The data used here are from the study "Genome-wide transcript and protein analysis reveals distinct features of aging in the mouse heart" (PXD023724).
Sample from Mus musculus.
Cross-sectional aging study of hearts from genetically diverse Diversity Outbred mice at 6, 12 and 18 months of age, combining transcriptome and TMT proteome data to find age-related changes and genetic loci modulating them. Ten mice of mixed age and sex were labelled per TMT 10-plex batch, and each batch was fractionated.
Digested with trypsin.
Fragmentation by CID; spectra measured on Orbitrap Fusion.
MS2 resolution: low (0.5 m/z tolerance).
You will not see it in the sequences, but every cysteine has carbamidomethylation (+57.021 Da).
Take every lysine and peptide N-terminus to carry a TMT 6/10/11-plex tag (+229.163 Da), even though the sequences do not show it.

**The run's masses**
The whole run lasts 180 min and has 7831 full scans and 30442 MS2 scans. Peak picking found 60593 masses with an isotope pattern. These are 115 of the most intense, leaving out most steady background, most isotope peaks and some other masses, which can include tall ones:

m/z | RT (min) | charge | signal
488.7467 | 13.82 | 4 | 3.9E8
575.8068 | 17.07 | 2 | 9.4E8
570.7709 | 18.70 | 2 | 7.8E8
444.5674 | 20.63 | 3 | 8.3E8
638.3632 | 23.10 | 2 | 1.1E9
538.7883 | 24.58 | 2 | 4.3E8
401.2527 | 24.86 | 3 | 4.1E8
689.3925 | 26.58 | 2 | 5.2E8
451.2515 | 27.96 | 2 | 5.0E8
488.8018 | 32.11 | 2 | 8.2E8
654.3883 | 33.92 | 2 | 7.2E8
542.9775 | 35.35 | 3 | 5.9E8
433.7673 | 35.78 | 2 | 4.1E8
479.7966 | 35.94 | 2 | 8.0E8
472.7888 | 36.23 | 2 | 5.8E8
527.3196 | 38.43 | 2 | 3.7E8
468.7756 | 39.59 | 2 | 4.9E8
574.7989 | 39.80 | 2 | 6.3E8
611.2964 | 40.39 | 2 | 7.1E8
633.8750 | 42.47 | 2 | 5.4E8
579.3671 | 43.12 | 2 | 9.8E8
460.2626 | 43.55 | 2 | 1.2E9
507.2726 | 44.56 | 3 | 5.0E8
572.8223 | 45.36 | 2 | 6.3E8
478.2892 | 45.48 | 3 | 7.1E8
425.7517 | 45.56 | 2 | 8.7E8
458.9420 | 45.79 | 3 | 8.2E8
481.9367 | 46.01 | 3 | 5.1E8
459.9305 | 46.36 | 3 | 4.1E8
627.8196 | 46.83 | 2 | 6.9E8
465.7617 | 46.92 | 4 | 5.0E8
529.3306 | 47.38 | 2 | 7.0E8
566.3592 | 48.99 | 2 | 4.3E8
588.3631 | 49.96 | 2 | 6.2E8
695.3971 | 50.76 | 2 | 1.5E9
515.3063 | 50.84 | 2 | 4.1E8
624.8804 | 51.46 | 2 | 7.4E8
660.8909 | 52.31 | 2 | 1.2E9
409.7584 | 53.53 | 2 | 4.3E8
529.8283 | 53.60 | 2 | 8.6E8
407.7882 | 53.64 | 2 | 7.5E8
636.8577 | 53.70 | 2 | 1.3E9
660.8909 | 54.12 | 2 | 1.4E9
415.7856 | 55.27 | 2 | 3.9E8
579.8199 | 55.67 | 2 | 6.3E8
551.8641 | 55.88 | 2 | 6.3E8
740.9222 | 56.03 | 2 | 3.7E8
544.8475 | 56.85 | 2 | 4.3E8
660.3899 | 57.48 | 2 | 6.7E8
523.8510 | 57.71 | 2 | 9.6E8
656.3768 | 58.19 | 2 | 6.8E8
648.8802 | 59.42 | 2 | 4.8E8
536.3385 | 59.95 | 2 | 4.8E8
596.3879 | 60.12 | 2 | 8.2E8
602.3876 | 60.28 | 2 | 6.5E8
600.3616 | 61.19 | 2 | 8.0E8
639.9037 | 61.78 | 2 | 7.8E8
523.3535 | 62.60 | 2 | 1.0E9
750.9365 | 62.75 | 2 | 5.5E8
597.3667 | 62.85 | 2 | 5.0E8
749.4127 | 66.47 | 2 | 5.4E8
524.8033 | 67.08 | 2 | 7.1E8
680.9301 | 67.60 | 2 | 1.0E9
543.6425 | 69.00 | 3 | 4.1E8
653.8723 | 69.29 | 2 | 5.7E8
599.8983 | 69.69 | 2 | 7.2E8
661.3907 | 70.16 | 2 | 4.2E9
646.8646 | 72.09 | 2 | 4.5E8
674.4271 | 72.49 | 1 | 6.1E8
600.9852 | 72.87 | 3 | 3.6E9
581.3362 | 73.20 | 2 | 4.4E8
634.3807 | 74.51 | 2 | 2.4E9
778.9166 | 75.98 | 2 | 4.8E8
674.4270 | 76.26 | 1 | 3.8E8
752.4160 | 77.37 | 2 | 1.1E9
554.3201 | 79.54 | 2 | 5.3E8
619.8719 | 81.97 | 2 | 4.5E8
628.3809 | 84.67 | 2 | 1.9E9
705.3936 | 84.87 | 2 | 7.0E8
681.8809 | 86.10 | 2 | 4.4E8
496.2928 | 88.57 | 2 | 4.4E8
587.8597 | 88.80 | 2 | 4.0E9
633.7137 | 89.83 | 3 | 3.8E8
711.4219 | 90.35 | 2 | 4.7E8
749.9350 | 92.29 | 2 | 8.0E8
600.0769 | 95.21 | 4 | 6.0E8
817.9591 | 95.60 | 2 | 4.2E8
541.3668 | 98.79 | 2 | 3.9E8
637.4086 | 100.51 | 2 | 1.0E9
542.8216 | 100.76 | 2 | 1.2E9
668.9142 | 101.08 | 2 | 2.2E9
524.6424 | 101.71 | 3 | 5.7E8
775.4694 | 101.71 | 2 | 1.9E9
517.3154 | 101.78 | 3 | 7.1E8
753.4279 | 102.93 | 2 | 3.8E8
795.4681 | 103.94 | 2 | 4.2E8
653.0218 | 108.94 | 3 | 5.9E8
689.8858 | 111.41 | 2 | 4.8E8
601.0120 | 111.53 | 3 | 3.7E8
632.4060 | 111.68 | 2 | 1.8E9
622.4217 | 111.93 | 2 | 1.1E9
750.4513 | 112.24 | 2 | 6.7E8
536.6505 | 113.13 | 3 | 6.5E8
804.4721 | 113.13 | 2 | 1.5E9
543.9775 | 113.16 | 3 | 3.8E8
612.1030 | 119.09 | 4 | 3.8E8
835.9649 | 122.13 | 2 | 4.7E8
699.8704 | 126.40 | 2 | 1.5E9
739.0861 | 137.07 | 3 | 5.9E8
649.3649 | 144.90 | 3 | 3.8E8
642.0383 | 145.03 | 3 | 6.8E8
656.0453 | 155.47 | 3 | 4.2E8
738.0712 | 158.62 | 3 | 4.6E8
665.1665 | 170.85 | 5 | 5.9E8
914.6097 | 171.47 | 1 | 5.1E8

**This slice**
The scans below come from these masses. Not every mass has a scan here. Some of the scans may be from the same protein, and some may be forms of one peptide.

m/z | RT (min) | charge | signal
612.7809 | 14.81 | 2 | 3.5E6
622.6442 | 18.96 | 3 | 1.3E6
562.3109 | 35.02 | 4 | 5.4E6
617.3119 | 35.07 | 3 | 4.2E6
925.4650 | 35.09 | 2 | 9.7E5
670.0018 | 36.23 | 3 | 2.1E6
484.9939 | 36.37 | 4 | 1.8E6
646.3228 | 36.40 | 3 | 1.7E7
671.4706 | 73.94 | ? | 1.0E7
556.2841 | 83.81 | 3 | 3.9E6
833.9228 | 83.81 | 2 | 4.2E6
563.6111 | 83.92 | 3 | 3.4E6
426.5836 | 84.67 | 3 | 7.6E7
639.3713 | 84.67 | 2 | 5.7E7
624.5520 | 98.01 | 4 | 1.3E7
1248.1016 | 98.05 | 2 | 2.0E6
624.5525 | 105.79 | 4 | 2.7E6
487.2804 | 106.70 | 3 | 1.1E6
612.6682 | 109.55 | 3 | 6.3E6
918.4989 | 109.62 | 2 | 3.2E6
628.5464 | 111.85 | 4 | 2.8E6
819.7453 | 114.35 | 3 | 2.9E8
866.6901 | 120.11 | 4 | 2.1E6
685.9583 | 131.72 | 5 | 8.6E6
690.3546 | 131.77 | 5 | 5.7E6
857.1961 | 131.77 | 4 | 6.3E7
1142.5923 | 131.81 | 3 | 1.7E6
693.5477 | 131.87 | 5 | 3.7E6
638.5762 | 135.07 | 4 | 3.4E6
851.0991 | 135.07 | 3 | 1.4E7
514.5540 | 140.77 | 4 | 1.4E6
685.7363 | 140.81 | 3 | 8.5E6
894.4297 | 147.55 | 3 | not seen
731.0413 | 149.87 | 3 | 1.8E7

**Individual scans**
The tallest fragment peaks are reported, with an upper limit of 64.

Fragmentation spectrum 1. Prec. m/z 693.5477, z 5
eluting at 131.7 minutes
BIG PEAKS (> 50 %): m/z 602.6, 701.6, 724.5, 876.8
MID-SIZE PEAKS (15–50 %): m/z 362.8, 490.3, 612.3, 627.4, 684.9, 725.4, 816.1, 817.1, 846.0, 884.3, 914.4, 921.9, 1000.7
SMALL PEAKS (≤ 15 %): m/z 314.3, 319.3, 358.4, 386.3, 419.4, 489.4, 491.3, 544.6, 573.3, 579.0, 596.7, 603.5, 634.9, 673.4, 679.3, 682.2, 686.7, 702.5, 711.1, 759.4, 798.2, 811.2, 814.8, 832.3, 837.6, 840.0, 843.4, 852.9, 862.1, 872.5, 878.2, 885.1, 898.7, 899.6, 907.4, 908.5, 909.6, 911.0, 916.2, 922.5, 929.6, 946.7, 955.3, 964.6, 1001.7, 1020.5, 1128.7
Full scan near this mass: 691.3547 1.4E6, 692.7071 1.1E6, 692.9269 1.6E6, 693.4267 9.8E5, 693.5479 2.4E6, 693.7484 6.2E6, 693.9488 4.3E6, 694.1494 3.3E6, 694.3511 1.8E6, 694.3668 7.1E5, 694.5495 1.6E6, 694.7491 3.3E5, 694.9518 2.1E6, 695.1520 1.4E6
Hits: unknown

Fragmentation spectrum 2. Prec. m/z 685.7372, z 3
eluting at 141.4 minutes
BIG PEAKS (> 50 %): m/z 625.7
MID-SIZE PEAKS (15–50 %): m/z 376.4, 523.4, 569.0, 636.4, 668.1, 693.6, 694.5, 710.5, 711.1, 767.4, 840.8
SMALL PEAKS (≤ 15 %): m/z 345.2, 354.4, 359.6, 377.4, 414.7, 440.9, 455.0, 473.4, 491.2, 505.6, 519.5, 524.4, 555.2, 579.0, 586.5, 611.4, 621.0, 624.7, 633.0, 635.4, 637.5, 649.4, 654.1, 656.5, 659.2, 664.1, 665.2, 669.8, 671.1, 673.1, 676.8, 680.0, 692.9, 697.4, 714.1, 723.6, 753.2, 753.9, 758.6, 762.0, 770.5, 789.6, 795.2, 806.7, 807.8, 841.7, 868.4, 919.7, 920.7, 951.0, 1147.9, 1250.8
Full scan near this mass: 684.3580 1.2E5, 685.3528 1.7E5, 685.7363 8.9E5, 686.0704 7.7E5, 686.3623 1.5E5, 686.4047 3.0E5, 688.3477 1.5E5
Hits:
#1 DLAGHGQEVLIGLFK | 99%
Peak identities:
- b10^2+, 625.7
- y4, 693.6
- y2, 523.4
- b9^2+, 569.0
- b13^2+, 767.4
- b12^2+, 710.5
- y4 isotope, 694.5
- y1, 376.4
- b14^2+, 840.8
- y3, 636.4
- y2 isotope, 524.4
- p-H2O^3+, 680.0
- y5, 806.7
- b8^2+, 519.5
- y6, 919.7
- y5 isotope, 807.8
- y3 isotope, 637.5
- y6 isotope, 920.7
- y1 isotope, 377.4
- b7^2+, 455.0
- b5, 723.6
- b4, 586.5
- b1, 345.2
- y8, 1147.9

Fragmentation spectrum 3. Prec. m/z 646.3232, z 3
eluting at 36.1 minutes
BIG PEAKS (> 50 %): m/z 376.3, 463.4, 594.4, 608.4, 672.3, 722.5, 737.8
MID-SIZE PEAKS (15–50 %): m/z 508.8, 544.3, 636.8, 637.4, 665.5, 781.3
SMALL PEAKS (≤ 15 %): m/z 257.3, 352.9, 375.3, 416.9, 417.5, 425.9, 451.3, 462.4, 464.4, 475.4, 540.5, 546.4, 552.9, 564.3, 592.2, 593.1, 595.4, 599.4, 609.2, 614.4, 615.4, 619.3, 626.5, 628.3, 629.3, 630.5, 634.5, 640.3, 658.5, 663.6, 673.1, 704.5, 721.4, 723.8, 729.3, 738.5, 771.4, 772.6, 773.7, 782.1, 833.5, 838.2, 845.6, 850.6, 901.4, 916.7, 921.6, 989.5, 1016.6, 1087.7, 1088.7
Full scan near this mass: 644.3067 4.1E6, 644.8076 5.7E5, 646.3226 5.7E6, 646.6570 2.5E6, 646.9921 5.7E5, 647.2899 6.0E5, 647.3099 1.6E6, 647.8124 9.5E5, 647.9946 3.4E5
Hits:
#1 HSGDFGADAQGAMSK | 99%
Peak identities:
- y2, 463.4
- b10^2+ or b4-H2O, 608.4
- y3, 594.4
- b12^2+, 672.3
- b13^2+, 737.8
- y5, 722.5
- y1, 376.3
- b14^2+, 781.3
- y4, 665.5
- b11^2+, 636.8
- b8^2+, 508.8
- b9^2+, 544.3
- y6, 850.6
- b9, 1087.7
- b8, 1016.6
- b4, 626.5
- y3 isotope, 595.4
- b14-H2O^2+, 772.6
- y6^2+, 425.9
- b7, 901.4
- y5-H2O, 704.5
- y2 isotope, 464.4
- b7^2+, 451.3
- y7, 921.6
- b9 isotope, 1088.7
- y6-NH3, 833.5

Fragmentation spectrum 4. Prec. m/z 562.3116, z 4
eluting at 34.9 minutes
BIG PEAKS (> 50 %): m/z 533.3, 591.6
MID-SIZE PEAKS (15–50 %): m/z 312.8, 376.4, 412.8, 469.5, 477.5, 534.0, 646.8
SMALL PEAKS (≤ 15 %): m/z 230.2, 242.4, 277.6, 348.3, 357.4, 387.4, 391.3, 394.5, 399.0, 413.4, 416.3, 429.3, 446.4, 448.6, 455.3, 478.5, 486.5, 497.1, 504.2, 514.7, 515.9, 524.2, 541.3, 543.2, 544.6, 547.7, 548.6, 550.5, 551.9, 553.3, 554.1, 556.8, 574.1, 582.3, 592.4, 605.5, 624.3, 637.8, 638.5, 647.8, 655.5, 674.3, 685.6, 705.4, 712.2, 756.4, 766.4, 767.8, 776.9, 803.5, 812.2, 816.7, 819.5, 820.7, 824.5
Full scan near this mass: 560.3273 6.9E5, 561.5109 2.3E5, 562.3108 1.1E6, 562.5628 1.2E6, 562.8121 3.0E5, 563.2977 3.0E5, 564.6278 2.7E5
Hits:
#1 GQ[+0.9840]HAAEIQPLAQSHATK | 95%
Peak identities:
- y9^2+, 591.6
- b8^2+, 533.3
- b6^2+, 412.8
- y1, 376.4
- b7^2+, 469.5
- b4^2+, 312.8
- y2, 477.5
- b3, 553.3
- y11^2+, 712.2
- y13^2+, 812.2
- b6, 824.5
- b3^2+, 277.6
- y10^2+, 655.5
- b2, 416.3
- y4, 685.6
- y2 isotope, 478.5

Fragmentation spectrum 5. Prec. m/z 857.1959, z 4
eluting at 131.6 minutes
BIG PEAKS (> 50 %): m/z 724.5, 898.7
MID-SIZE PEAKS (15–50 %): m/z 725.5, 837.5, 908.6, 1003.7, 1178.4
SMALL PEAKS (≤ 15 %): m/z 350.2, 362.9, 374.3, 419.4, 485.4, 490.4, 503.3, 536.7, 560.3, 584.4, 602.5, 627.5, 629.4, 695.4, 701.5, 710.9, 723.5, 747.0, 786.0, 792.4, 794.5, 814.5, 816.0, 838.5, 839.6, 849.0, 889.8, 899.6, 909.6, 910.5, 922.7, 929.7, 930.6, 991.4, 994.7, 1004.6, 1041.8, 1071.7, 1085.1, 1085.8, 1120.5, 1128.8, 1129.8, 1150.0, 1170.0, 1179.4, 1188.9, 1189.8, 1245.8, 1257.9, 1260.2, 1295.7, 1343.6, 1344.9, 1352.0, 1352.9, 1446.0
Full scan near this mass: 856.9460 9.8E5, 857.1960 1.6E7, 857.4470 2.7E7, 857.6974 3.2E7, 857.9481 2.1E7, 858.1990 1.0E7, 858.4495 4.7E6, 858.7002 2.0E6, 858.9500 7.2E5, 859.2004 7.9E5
Hits:
#1 TTGIVLDSGDGVTHNVPIYEGYALPHAIMR | 99%
Peak identities:
- y6, 724.5
- b16^2+, 898.7
- b18^2+, 1003.7
- b21^2+, 1178.4
- y7, 837.5
- y6 isotope, 725.5
- y8, 908.6
- b7, 929.7
- b23^2+, 1295.7
- b20^2+, 1150.0
- y14^2+, 816.0
- b19^2+, 1085.1
- b24^2+, 1352.0
- y10, 1128.8
- b5, 701.5
- b10, 1188.9
- y18^2+, 1041.8
- y4, 490.4
- y8 isotope, 909.6
- y10 isotope, 1129.8
- y6^2+, 362.9
- y9, 1071.7
- b12, 1344.9
- b4, 602.5
- b15^2+, 849.0
- y7 isotope, 838.5
- y5, 627.5
- y12^2+, 710.9
- b4-H2O, 584.4
- b11, 1245.8
- b7 isotope, 930.6
- b6, 814.5
- b18-H2O^2+, 994.7
- b10 isotope, 1189.8
- y16^2+, 922.7
- b13, 1446.0

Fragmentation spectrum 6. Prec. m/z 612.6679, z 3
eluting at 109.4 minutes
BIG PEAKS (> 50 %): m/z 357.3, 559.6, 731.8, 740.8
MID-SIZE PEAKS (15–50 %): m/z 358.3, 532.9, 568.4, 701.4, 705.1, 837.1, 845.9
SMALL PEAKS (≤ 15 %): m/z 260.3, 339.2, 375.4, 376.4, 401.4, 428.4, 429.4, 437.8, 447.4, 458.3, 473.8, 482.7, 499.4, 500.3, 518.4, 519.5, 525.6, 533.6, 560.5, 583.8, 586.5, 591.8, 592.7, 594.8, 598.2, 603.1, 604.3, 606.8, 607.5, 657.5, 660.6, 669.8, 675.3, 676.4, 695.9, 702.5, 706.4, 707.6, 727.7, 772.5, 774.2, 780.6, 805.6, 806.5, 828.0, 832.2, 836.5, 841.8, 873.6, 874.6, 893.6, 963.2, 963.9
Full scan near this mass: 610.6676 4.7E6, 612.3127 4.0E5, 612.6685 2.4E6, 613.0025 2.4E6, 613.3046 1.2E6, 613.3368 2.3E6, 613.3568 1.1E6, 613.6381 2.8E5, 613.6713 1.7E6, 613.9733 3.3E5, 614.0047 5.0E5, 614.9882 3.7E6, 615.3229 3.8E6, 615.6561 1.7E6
Hits:
#1 YTIVVSATASDAAPLQ | 99%
Peak identities:
- b13^2+, 740.8
- y3, 357.3
- b9-H2O^2+, 559.6
- b12^2+, 705.1
- y7, 701.4
- y3 isotope, 358.3
- b8^2+, 532.9
- b15^2+, 845.9
- b9^2+, 568.4
- b10-H2O^2+, 603.1
- y4, 428.4
- y7 isotope, 702.5
- y8, 772.5
- y5, 499.4
- y9, 873.6
- b11-H2O^2+, 660.6
- b4, 706.4
- y2, 260.3
- b3, 607.5
- y4 isotope, 429.4
- b5, 805.6
- y5 isotope, 500.3
- b4 isotope, 707.6
- y3-H2O, 339.2

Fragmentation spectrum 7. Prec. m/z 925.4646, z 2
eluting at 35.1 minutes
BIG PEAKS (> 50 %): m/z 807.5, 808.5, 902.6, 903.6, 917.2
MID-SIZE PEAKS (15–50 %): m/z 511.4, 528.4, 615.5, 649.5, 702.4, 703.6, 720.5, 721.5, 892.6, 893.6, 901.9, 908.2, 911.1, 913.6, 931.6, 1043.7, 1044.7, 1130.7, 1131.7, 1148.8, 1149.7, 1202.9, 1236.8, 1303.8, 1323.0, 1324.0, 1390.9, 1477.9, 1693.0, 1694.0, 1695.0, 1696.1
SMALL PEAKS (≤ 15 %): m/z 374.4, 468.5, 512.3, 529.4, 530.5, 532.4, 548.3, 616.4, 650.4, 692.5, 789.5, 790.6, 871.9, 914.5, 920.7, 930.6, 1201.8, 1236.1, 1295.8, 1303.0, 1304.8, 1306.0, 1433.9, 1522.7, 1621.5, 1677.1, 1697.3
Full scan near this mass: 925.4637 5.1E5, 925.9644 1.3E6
Hits:
#1 GSSSTASLPMSSPQQR | 99%
Peak identities:
- b8-H2O, 902.6
- b7, 807.5
- y4, 528.4
- b6, 720.5
- y10, 1130.7
- y6 or b6-H2O, 702.4
- b5, 649.5
- b10, 1148.8
- b6 isotope, 721.5
- y9, 1043.7
- b10 isotope, 1149.7
- y5, 615.5
- y4-NH3, 511.4
- y8-NH3, 913.6
- b2, 374.4
- y4 isotope, 529.4
- b4, 548.3
- y8, 930.6
- b5 isotope, 650.4
- y11, 1201.8
- b7-H2O, 789.5
- b8, 920.7
- a6, 692.5
- y12, 1303.0

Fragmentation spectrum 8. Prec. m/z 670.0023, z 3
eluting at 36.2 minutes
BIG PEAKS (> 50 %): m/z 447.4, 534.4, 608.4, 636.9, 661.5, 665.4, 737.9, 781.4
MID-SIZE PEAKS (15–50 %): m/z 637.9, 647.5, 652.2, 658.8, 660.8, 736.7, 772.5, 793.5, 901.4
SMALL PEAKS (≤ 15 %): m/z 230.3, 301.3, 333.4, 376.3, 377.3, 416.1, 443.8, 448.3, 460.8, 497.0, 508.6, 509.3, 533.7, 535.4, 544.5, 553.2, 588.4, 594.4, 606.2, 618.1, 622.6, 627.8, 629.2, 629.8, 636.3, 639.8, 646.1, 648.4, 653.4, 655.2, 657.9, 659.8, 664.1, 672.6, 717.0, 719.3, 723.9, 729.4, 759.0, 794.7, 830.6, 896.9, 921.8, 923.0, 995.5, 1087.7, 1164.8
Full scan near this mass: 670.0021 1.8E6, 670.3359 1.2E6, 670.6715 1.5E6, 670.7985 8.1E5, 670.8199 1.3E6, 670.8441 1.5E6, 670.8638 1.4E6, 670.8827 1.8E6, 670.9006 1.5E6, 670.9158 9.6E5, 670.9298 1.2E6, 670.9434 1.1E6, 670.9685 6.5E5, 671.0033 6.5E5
Relative to scan 3, this peptide measures about 71.04 Da heavier. The peaks in common include that scan's b7, b9^2+, b11^2+, b12^2+, b13^2+ and b14^2+. Shifted by that mass: that scan's y1 to 447.4 (y2 here), y2 to 534.4 (y3 here), y3 to 665.4 (y4 here), y5 to 793.5 (y6 here).
Hits:
#1 HSGDFGADAQGAMSKA | 99%
Peak identities:
- b13^2+, 737.9
- y2, 447.4
- y3, 534.4
- b11^2+, 636.9
- y4, 665.4
- b14^2+, 781.4
- b10^2+, 608.4
- y6, 793.5
- y4-H2O, 647.5
- b14-H2O^2+, 772.5
- b7, 901.4
- b9^2+, 544.5
- p-H2O^3+, 664.1
- y3 isotope, 535.4
- y6 isotope, 794.7
- b11-H2O^2+, 627.8
- y4^2+, 333.4
- y2 isotope, 448.3
- y8^2+, 497.0
- b12^2+, 672.6

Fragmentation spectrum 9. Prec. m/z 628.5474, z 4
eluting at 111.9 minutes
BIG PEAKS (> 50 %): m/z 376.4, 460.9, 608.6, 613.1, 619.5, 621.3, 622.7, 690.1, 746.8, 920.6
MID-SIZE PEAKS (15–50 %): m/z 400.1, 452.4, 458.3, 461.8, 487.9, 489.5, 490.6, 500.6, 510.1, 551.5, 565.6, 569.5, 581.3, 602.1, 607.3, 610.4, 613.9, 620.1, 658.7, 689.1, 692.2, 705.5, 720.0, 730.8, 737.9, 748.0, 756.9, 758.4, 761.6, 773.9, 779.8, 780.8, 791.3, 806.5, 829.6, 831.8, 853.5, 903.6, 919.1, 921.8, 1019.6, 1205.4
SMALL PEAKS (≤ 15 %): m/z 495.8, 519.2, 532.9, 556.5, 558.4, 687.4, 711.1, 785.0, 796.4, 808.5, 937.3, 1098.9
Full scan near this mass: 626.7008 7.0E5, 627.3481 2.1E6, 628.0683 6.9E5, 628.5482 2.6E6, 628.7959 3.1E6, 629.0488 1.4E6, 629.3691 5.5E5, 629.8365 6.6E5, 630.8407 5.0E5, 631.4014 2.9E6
Hits:
#1 DLYANNVLSGGTTM[+15.9949]YPGIADR and a potassium ion in place of a proton (+37.956 Da), position not fixed by the fragments | 30%
#2 DLYANNVLSGGTTMYP[+15.9949]GIADR plus a potassium ion in place of a proton (+37.956 Da), site not determined | 10%
The site of the modification is ambiguous.
Peak identities (top candidate):
- y14^2+, 746.8
- b6, 920.6
- b3, 621.3
- y13^2+, 690.1
- b2, 458.3
- y16^2+, 853.5
- b5, 806.5
- b7, 1019.6
- y15^2+, 796.4

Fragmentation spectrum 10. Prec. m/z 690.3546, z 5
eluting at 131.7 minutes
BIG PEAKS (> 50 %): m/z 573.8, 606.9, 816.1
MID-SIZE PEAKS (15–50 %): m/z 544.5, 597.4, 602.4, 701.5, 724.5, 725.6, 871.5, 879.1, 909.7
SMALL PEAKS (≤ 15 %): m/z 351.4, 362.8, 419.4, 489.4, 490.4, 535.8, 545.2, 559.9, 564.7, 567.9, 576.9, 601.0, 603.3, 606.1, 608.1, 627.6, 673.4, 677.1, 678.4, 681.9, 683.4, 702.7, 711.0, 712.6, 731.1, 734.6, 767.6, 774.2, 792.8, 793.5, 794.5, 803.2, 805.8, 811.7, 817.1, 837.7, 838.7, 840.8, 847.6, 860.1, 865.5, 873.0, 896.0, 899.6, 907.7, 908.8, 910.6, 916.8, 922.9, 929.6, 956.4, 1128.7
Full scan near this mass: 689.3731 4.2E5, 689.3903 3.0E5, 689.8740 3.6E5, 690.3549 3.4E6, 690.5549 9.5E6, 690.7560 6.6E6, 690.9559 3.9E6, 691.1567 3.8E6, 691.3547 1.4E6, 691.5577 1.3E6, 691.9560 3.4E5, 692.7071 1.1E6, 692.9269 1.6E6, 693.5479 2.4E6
Relative to scan 5, this peptide measures about 21.98 Da heavier. Recurring here: that scan's b5, b7, y4, y5, y6, y6^2+, y10 and y14^2+. Moved by the same mass, divided by the ion's charge: that scan's b15^2+ to 860.1, b16^2+ to 909.7.
Hits:
#1 TTGIVLDSGDGVTHNVPIYEGYALPHAIMR with a sodium ion in place of a proton (+21.982 Da); the site is not settled | 90%
Peak identities:
- y14^2+, 816.1
- y6, 724.5
- b16^2+, 909.7
- b4, 602.4
- b5, 701.5
- y24^3+, 879.1
- y6 isotope, 725.6
- y23^3+, 840.8
- y15^2+, 865.5
- y6^2+, 362.8
- y4, 490.4
- b4 isotope, 603.3
- b15^2+, 860.1
- b5 isotope, 702.7
- y5, 627.6
- y10, 1128.7
- b7, 929.6
- b3, 489.4

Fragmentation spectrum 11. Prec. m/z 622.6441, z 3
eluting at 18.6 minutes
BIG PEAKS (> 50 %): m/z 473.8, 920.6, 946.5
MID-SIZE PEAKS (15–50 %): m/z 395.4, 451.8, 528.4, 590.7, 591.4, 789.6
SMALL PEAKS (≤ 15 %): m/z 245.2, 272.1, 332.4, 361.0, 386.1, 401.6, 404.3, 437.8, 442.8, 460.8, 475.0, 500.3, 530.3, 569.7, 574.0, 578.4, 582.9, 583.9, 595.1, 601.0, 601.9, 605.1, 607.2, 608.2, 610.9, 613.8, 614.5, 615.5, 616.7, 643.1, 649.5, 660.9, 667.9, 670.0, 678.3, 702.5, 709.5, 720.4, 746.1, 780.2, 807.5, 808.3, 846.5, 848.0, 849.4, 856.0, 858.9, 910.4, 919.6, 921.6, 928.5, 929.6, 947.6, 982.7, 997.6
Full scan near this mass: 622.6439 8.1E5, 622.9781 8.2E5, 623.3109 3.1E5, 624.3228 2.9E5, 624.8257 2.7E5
Against scan 7, this peptide measures about 16.00 Da heavier. Recurring here: scan 7's b5, b6, b7, b8, y4 and y5. Moved by the same mass: scan 7's y8 to 946.5.
Hits:
#1 GSSSTASLPM[+15.9949]SSPQQR | 99%
Peak identities:
- y8, 946.5
- y8^2+, 473.8
- b8, 920.6
- b8-H2O^2+, 451.8
- y4, 528.4
- b7-H2O, 789.6
- b7, 807.5
- b12-H2O^2+, 660.9
- y8 isotope, 947.6
- y5, 615.5
- b12^2+, 670.0
- b8^2+, 460.8
- b8 isotope, 921.6
- b6, 720.4
- y7, 849.4
- b10^2+, 582.9
- b15^2+, 846.5
- b7 isotope, 808.3
- y5 isotope, 616.7
- b5, 649.5

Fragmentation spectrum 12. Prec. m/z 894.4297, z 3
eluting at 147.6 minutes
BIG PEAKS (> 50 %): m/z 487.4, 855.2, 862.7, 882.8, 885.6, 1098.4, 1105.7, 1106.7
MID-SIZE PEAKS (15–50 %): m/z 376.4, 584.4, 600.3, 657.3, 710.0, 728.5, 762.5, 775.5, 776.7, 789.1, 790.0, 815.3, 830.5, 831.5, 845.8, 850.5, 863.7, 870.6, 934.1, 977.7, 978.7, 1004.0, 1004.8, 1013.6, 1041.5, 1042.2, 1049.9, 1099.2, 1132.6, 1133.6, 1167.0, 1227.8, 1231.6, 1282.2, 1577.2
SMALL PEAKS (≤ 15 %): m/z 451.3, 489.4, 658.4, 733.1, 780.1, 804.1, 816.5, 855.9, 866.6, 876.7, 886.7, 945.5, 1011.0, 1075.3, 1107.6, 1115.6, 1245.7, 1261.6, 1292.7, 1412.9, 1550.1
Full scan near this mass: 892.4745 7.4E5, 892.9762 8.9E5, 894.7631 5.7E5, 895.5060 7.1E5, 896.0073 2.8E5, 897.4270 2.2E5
Hits:
#1 CPETLFQPSFIGMESAGIHETT | 99%
Peak identities:
- b18^2+ or y20^2+, 1098.4
- b7, 1105.7
- y4 or b2, 487.4
- b7 isotope, 1106.7
- b5, 830.5
- b11^2+, 775.5
- b20^2+, 1231.6
- b15^2+ or b6, 977.7
- b19^2+, 1167.0
- b17^2+, 1041.5
- y8, 815.3
- y6, 657.3
- y15^2+, 789.1
- y7, 728.5
- b5 isotope, 831.5
- b14^2+, 934.1
- y11, 1132.6
- y5, 600.3
- y15-H2O^2+, 780.1
- y12, 1245.7
- b12^2+, 804.1
- y8 isotope, 816.5
- y6 isotope, 658.4
- b11, 1550.1
- y10, 1075.3

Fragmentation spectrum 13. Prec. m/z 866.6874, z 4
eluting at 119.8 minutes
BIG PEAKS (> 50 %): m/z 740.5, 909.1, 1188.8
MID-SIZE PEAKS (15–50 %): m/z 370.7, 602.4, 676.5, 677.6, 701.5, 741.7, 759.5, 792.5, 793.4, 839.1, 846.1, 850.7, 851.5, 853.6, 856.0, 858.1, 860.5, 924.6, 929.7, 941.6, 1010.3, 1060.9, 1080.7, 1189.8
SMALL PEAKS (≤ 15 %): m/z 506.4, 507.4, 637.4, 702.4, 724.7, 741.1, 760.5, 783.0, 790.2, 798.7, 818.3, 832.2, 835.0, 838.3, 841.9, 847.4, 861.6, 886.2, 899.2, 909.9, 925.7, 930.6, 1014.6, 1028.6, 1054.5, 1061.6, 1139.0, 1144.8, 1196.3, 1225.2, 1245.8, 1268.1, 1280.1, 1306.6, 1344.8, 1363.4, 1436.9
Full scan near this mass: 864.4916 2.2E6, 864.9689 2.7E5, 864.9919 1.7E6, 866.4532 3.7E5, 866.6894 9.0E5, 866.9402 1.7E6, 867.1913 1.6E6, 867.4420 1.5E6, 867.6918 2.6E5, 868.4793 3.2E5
Hits: no confident match

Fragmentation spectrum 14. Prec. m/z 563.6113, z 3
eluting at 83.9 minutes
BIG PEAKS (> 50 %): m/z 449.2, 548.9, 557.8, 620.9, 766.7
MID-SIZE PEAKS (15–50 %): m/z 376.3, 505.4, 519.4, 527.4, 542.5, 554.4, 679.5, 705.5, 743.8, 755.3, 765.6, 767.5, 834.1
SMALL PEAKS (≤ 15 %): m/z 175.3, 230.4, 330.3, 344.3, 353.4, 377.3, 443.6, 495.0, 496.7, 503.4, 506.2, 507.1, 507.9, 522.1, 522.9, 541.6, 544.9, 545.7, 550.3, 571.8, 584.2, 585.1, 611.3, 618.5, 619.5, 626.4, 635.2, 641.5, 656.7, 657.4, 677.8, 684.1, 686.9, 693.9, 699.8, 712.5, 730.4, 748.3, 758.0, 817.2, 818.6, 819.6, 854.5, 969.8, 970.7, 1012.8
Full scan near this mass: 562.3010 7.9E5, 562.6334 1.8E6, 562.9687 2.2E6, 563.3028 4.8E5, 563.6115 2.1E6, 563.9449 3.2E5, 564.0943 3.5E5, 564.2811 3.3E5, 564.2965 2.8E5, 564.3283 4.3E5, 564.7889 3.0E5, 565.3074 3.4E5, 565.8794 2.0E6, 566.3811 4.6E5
Hits:
#1 FQVTIVADDNCR + a sodium ion in place of a proton (+21.982 Da) (site open) | 90%
Peak identities:
- b9^2+, 620.9
- y3, 449.2
- p-H2O^3+, 557.8
- b2, 505.4
- b4, 705.5
- y1, 175.3
- b5, 818.6
- b7-H2O, 970.7
- b11^2+, 758.0
- b7^2+, 495.0
- b10^2+, 677.8
- b5 isotope, 819.6

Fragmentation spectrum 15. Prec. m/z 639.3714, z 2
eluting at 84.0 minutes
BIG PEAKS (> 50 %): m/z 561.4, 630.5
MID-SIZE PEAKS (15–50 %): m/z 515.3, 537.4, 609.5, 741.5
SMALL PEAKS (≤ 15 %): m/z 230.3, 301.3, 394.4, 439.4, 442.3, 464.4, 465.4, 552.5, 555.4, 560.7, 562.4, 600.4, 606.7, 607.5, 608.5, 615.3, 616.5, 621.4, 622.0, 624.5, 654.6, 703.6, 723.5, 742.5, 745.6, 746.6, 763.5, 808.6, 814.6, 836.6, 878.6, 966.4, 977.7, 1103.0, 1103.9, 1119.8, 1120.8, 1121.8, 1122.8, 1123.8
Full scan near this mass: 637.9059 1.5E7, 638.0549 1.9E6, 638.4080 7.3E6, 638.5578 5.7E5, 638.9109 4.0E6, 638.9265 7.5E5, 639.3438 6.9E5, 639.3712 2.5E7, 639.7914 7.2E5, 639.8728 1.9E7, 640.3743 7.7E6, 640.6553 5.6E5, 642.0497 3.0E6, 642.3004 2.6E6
Hits:
#1 AVDSLVPIGR plus a sodium ion in place of a proton (+21.982 Da), site not determined | 90%
Peak identities:
- p-H2O^2+, 630.5
- b3, 537.4
- y7, 741.5
- b4-NH3, 607.5
- b4, 624.5
- y4, 442.3
- b9, 1103.9
- b6, 836.6
- y7 isotope, 742.5
- b4-NH3 isotope, 608.5

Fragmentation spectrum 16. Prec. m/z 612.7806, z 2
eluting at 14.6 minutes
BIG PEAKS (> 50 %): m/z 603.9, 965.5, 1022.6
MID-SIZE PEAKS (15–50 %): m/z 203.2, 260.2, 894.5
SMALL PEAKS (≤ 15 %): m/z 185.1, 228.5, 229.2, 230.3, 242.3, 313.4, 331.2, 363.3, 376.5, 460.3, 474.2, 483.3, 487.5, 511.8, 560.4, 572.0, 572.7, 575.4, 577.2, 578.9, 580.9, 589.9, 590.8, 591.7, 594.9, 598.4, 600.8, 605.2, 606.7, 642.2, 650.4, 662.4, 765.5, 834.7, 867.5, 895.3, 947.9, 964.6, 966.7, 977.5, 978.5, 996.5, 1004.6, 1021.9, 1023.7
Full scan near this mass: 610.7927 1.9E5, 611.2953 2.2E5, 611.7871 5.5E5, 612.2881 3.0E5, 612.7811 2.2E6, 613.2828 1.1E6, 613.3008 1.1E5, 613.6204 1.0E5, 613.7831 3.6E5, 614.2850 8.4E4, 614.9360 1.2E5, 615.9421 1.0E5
Hits:
#1 QEYDEAGPS | 99%
Peak identities:
- b7, 1022.6
- p-H2O^2+, 603.9
- b6, 965.5
- y2, 203.2
- b5, 894.5
- y3, 260.2
- y4, 331.2
- y3-H2O, 242.3
- b4, 765.5
- b7-H2O, 1004.6
- b5 isotope, 895.3
- b3, 650.4
- b7 isotope, 1023.7
- b6 isotope, 966.7
- y2-H2O, 185.1

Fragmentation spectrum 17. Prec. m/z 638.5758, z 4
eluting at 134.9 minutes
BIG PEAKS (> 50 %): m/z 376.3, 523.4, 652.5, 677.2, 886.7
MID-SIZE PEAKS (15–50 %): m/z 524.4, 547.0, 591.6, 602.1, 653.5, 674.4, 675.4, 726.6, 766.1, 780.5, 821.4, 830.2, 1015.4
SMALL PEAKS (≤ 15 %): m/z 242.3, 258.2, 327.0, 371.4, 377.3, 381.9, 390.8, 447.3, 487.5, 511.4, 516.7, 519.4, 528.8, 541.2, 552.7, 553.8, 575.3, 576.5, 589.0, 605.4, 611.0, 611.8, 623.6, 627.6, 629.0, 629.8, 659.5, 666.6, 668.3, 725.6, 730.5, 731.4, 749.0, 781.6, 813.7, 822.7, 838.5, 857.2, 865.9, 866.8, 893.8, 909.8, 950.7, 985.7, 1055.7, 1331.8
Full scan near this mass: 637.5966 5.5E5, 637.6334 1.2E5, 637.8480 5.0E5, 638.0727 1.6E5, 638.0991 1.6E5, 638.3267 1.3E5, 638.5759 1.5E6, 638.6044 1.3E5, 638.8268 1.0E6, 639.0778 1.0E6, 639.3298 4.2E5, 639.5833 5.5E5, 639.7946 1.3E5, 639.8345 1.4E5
Hits:
#1 GSSNVFSM[+15.9949]FEQAQIQEFK | 99%
Peak identities:
- y2, 523.4
- y1, 376.3
- b14^2+, 886.7
- y3, 652.5
- b12^2+, 766.1
- b13^2+, 830.2
- y9^2+, 675.4
- y4, 780.5
- b6, 821.4
- b5, 674.4
- b9^2+, 602.1
- b16^2+, 1015.4
- y2 isotope, 524.4
- y3 isotope, 653.5
- y7^2+, 547.0
- y5^2+, 447.3
- y4^2+, 390.8
- b11^2+, 730.5
- y11^2+, 822.7
- b10^2+ or y9-H2O^2+, 666.6
- y10^2+, 749.0
- y4 isotope, 781.6
- y6^2+, 511.4
- y3^2+, 327.0
- b8, 1055.7
- y1 isotope, 377.3
- y8^2+, 611.0
- b4, 575.3
- b15^2+, 950.7
- y12^2+, 865.9
- y12-H2O^2+, 857.2

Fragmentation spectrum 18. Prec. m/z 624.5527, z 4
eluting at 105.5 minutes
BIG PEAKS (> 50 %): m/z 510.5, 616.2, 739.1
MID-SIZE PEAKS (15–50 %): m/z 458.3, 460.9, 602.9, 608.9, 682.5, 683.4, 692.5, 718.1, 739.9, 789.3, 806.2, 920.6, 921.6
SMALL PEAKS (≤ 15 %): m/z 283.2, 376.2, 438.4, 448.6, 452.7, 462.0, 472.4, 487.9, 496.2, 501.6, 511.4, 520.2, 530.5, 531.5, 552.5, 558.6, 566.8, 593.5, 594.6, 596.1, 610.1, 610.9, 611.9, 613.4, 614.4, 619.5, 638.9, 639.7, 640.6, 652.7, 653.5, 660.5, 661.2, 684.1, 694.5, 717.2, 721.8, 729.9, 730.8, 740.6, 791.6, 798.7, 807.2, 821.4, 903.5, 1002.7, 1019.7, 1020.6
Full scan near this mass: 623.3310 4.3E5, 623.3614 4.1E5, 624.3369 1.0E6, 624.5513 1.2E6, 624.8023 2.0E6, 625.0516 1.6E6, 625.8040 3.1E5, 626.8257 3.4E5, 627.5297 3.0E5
Hits:
#1 DLYANNVLSGGTTM[+15.9949]YPGIADR, carrying a sodium ion in place of a proton (+21.982 Da) at an undetermined site | 50%
#2 DLYANNVLSGGTTMYP[+15.9949]GIADR, carrying a sodium ion in place of a proton (+21.982 Da) at an undetermined site | 35%
The site of the modification is ambiguous.
Peak identities (top candidate):
- y14^2+, 739.1
- b7^2+, 510.5
- b6^2+, 460.9
- y13^2+, 682.5
- b4, 692.5
- b6, 920.6
- b12^2+, 718.1
- b2, 458.3
- b7-NH3, 1002.7
- b7 or y19^2+, 1019.7
- a3, 593.5
- y9^2+, 531.5
- y4, 496.2
- b6-NH3, 903.5

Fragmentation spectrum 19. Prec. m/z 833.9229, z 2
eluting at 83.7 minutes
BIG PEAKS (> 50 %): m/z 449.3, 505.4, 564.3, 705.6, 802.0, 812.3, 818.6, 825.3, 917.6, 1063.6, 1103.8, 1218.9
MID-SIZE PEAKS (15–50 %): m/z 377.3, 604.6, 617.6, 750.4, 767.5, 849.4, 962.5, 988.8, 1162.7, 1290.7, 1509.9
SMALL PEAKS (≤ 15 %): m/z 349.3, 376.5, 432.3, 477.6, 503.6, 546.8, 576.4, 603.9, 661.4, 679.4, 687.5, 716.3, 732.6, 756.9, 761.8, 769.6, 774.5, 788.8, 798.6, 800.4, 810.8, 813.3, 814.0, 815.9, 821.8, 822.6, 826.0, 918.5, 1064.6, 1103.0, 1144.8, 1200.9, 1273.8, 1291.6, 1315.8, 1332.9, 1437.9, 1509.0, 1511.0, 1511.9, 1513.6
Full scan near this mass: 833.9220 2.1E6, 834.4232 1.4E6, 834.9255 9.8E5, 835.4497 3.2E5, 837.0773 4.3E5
Compared with scan 14, this peptide measures about 21.98 Da lighter. The peaks in common include scan 14's b2, b4, b5 and y3.
Hits:
#1 FQVTIVADDNCR | 99%
Peak identities:
- y3, 449.3
- y4, 564.3
- b8, 1103.8
- b9, 1218.9
- y9, 1063.6
- b6, 917.6
- p-H2O^2+, 825.3
- b2, 505.4
- b4, 705.6
- b5, 818.6
- b3, 604.6
- y10, 1162.7
- b1, 377.3
- y7, 849.4
- b7, 988.8
- y11, 1290.7
- y6, 750.4
- y8, 962.5
- a3, 576.4
- y11-NH3, 1273.8
- a1, 349.3
- y5, 679.4
- y3-NH3, 432.3
- y9 isotope, 1064.6
- a2, 477.6
- b10-NH3, 1315.8
- b10, 1332.9
- b6 isotope, 918.5
- y11 isotope, 1291.6
- b9-H2O, 1200.9
- y5-H2O, 661.4
- b4-H2O, 687.5

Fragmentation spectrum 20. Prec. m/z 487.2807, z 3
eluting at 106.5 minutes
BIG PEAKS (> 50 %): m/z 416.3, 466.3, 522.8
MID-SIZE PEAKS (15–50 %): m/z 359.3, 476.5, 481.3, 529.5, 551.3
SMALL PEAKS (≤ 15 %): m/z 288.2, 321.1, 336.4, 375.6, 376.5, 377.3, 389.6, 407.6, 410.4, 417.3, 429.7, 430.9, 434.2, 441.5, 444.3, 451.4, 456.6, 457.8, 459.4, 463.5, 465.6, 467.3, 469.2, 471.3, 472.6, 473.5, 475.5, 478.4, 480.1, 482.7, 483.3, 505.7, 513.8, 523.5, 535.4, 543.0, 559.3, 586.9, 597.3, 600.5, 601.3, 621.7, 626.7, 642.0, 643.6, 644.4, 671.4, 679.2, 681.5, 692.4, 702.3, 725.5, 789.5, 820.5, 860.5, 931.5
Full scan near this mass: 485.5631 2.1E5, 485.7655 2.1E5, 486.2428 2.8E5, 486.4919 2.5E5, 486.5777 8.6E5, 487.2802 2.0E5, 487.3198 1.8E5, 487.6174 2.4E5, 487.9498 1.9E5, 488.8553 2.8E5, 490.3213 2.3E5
Hits:
#1 TDITEAALGALR | 99%
Peak identities:
- y4, 416.3
- b8^2+, 522.8
- b7^2+, 466.3
- b9^2+, 551.3
- y5, 529.5
- y3, 359.3
- p-H2O^3+, 481.3
- b7, 931.5
- y6, 600.5
- b10^2+, 586.9
- y2, 288.2
- b6^2+, 430.9
- b5, 789.5
- y9^2+, 451.4
- b6, 860.5
- y4 isotope, 417.3
- y7, 671.4
- b3, 559.3
- y6 isotope, 601.3
- y7^2+, 336.4

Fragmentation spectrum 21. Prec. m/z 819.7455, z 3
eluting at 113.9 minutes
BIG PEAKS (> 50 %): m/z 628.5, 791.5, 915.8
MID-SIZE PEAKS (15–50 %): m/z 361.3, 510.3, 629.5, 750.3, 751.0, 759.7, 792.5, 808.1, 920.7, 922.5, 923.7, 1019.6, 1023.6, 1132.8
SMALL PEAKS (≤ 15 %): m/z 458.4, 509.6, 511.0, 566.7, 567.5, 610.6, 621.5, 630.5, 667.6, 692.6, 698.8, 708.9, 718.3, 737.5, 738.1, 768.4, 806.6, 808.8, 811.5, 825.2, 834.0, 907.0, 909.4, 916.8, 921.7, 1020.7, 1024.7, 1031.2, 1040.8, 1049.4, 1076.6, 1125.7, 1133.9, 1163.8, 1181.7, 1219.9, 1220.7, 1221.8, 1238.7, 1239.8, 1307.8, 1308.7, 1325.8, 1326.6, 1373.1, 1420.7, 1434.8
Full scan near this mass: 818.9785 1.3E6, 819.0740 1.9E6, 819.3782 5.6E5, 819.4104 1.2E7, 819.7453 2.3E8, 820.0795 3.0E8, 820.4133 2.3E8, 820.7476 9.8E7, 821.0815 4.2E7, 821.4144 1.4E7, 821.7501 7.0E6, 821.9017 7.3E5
Hits:
#1 DLYANNVLSGGTTMYPGIADR | 99%
Peak identities:
- y6, 628.5
- y7, 791.5
- b15^2+, 915.8
- b13-H2O^2+, 759.7
- y7 isotope, 792.5
- b7, 1019.6
- y6 isotope, 629.5
- y3, 361.3
- b8, 1132.8
- y9, 1023.6
- y8, 922.5
- b18^2+, 1049.4
- b14^2+, 834.0
- b12^2+, 718.3
- y13-H2O, 1307.8
- b3, 621.5
- b11^2+, 667.6
- y9 isotope, 1024.7
- b8 isotope, 1133.9
- b14-H2O^2+, 825.2
- b5, 806.6
- b7 isotope, 1020.7
- b2, 458.4
- y13, 1325.8
- y11, 1181.7
- b4, 692.6
- y12, 1238.7
- b12, 1434.8

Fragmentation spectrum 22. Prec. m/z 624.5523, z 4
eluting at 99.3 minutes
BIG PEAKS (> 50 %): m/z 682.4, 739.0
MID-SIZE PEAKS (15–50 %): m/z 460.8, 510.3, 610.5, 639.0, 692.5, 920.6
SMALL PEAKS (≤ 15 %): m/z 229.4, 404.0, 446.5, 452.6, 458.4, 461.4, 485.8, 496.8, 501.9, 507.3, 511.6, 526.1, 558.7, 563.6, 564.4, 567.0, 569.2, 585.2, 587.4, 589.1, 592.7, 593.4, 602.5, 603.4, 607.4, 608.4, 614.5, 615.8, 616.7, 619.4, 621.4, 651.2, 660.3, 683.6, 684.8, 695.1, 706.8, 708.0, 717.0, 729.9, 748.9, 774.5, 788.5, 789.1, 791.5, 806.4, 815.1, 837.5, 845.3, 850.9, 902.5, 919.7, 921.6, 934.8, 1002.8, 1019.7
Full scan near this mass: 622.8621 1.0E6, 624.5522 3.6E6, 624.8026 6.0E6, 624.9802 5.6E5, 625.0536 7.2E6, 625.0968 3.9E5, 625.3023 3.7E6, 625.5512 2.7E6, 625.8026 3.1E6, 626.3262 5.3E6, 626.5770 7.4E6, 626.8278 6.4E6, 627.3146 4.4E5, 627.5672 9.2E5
Compared with scan 21, the neutral mass is about 37.97 Da heavier. Recurring here: that scan's b2, b3, b4 and b5.
Hits:
#1 DLYANNVLSGGTTMYPGIADR, carrying a potassium ion in place of a proton (+37.956 Da) at an undetermined site | 90%
Peak identities:
- y14^2+, 739.0
- y13^2+, 682.4
- b7^2+, 510.3
- b6^2+, 460.8
- y11^2+, 610.5
- b4, 692.5
- b6, 920.6
- y12^2+ or b10^2+, 639.0
- y14-H2O^2+, 729.9
- b3-H2O, 603.4
- b5, 806.4
- a3, 593.4
- b2, 458.4
- b6 isotope, 921.6
- y5, 569.2
- b3, 621.4

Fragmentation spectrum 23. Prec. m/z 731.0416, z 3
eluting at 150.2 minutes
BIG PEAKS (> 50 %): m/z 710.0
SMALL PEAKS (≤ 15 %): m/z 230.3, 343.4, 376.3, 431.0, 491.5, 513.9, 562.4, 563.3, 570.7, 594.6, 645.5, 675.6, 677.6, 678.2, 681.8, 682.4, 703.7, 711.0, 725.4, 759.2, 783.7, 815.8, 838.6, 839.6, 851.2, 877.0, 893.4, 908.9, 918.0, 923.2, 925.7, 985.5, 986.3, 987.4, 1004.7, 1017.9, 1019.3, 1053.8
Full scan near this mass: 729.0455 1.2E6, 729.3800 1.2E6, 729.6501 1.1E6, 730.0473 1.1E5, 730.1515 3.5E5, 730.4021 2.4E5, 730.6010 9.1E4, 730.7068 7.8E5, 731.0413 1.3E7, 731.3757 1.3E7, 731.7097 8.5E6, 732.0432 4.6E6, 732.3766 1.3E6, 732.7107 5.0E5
Hits:
#1 LM[+15.9949]CPQEIVDYIADK with a sodium ion in place of a proton (+21.982 Da); the site is not settled | 40%
Peak identities:
- b9^2+, 677.6
- b13^2+, 908.9
- y5, 838.6
- y1, 376.3
- y8^2+, 594.6
- y3, 562.4
- b10^2+, 759.2
- y2, 491.5
- b12^2+, 851.2
- y3 isotope, 563.3

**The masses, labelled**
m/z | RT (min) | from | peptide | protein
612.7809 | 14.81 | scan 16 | QEYDEAGPS | Acta2 (or a close relative)
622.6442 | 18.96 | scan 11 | GSSSTASLPM[+15.9949]SSPQQR | Popdc1
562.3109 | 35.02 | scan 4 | GQ[+0.9840]HAAEIQPLAQSHATK | Mb
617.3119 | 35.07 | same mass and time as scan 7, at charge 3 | GSSSTASLPMSSPQQR | Popdc1
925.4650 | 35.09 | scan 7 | GSSSTASLPMSSPQQR | Popdc1
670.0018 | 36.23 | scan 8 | HSGDFGADAQGAMSKA | Mb
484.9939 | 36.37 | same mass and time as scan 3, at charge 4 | HSGDFGADAQGAMSK | Mb
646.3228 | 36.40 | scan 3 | HSGDFGADAQGAMSK | Mb
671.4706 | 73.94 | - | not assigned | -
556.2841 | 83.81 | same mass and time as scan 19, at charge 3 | FQVTIVADDNCR | Popdc1
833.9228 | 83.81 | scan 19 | FQVTIVADDNCR | Popdc1
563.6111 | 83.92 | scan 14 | FQVTIVADDNCR plus a sodium ion in place of a proton (+21.982 Da), site not determined | Popdc1
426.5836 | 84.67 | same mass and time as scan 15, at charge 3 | AVDSLVPIGR with a sodium ion in place of a proton (+21.982 Da) (unlocalised) | Atp5f1a
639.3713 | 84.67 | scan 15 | AVDSLVPIGR with a sodium ion in place of a proton (+21.982 Da) (unlocalised) | Atp5f1a
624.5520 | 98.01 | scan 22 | DLYANNVLSGGTTMYPGIADR plus a potassium ion in place of a proton (+37.956 Da), site not determined | Acta2 (or a close relative)
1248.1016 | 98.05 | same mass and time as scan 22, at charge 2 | DLYANNVLSGGTTMYPGIADR + a potassium ion in place of a proton (+37.956 Da) (site open) | Acta2 (or a close relative)
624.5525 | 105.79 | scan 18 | DLYANNVLSGGTTM[+15.9949]YPGIADR with a sodium ion in place of a proton (+21.982 Da) (unlocalised) (site uncertain) | Acta2 (or a close relative)
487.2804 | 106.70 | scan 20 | TDITEAALGALR | Fdxr
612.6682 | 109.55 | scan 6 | YTIVVSATASDAAPLQ | Atp5f1a
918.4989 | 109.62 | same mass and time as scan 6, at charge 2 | YTIVVSATASDAAPLQ | Atp5f1a
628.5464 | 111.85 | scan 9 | DLYANNVLSGGTTM[+15.9949]YPGIADR and a potassium ion in place of a proton (+37.956 Da), position not fixed by the fragments (only a guess) | Acta2 (or a close relative), if the peptide is right
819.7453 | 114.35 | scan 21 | DLYANNVLSGGTTMYPGIADR | Acta2 (or a close relative)
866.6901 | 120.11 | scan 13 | not assigned | -
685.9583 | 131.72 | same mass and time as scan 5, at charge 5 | TTGIVLDSGDGVTHNVPIYEGYALPHAIMR | Acta2 (or a close relative)
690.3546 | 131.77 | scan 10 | TTGIVLDSGDGVTHNVPIYEGYALPHAIMR plus a sodium ion in place of a proton (+21.982 Da), site not determined | Acta2 (or a close relative)
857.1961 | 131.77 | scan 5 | TTGIVLDSGDGVTHNVPIYEGYALPHAIMR | Acta2 (or a close relative)
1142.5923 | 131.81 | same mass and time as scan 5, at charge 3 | TTGIVLDSGDGVTHNVPIYEGYALPHAIMR | Acta2 (or a close relative)
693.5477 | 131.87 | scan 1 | not assigned | -
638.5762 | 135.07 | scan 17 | GSSNVFSM[+15.9949]FEQAQIQEFK | Myl7
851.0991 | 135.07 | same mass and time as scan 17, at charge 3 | GSSNVFSM[+15.9949]FEQAQIQEFK | Myl7
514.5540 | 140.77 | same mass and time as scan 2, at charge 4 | DLAGHGQEVLIGLFK | Mb
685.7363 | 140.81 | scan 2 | DLAGHGQEVLIGLFK | Mb
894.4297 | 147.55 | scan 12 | CPETLFQPSFIGMESAGIHETT | Acta2 (or a close relative)
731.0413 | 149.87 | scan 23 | LM[+15.9949]CPQEIVDYIADK plus a sodium ion in place of a proton (+21.982 Da), site not determined (only a guess) | Ndufab1, if the peptide is right

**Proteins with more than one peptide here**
- Scans 2, 3, 4 and 8: 4 peptides of Myoglobin (Mb, P04247). These scans cover residues 21-35, 81-97 and 120-135 of its 154 residues.
- Scans 5, 10, 12, 16, 18, 21 and 22: 4 peptides of Actin, aortic smooth muscle (Acta2, P62737). These scans cover residues 150-179, 259-280, 294-314 and 362-370 of its 377 residues. Each could also come from a close relative. Scan 9 may belong here too.
- Scans 6 and 15: 2 peptides of ATP synthase F(1) complex subunit alpha, mitochondrial (Atp5f1a, Q03265). These scans cover residues 195-204 and 271-286 of its 553 residues.
- Scans 7, 11, 14 and 19: 2 peptides of Popeye domain-containing protein 1 (Popdc1, Q9ES83). These scans cover residues 215-226 and 312-327 of its 358 residues.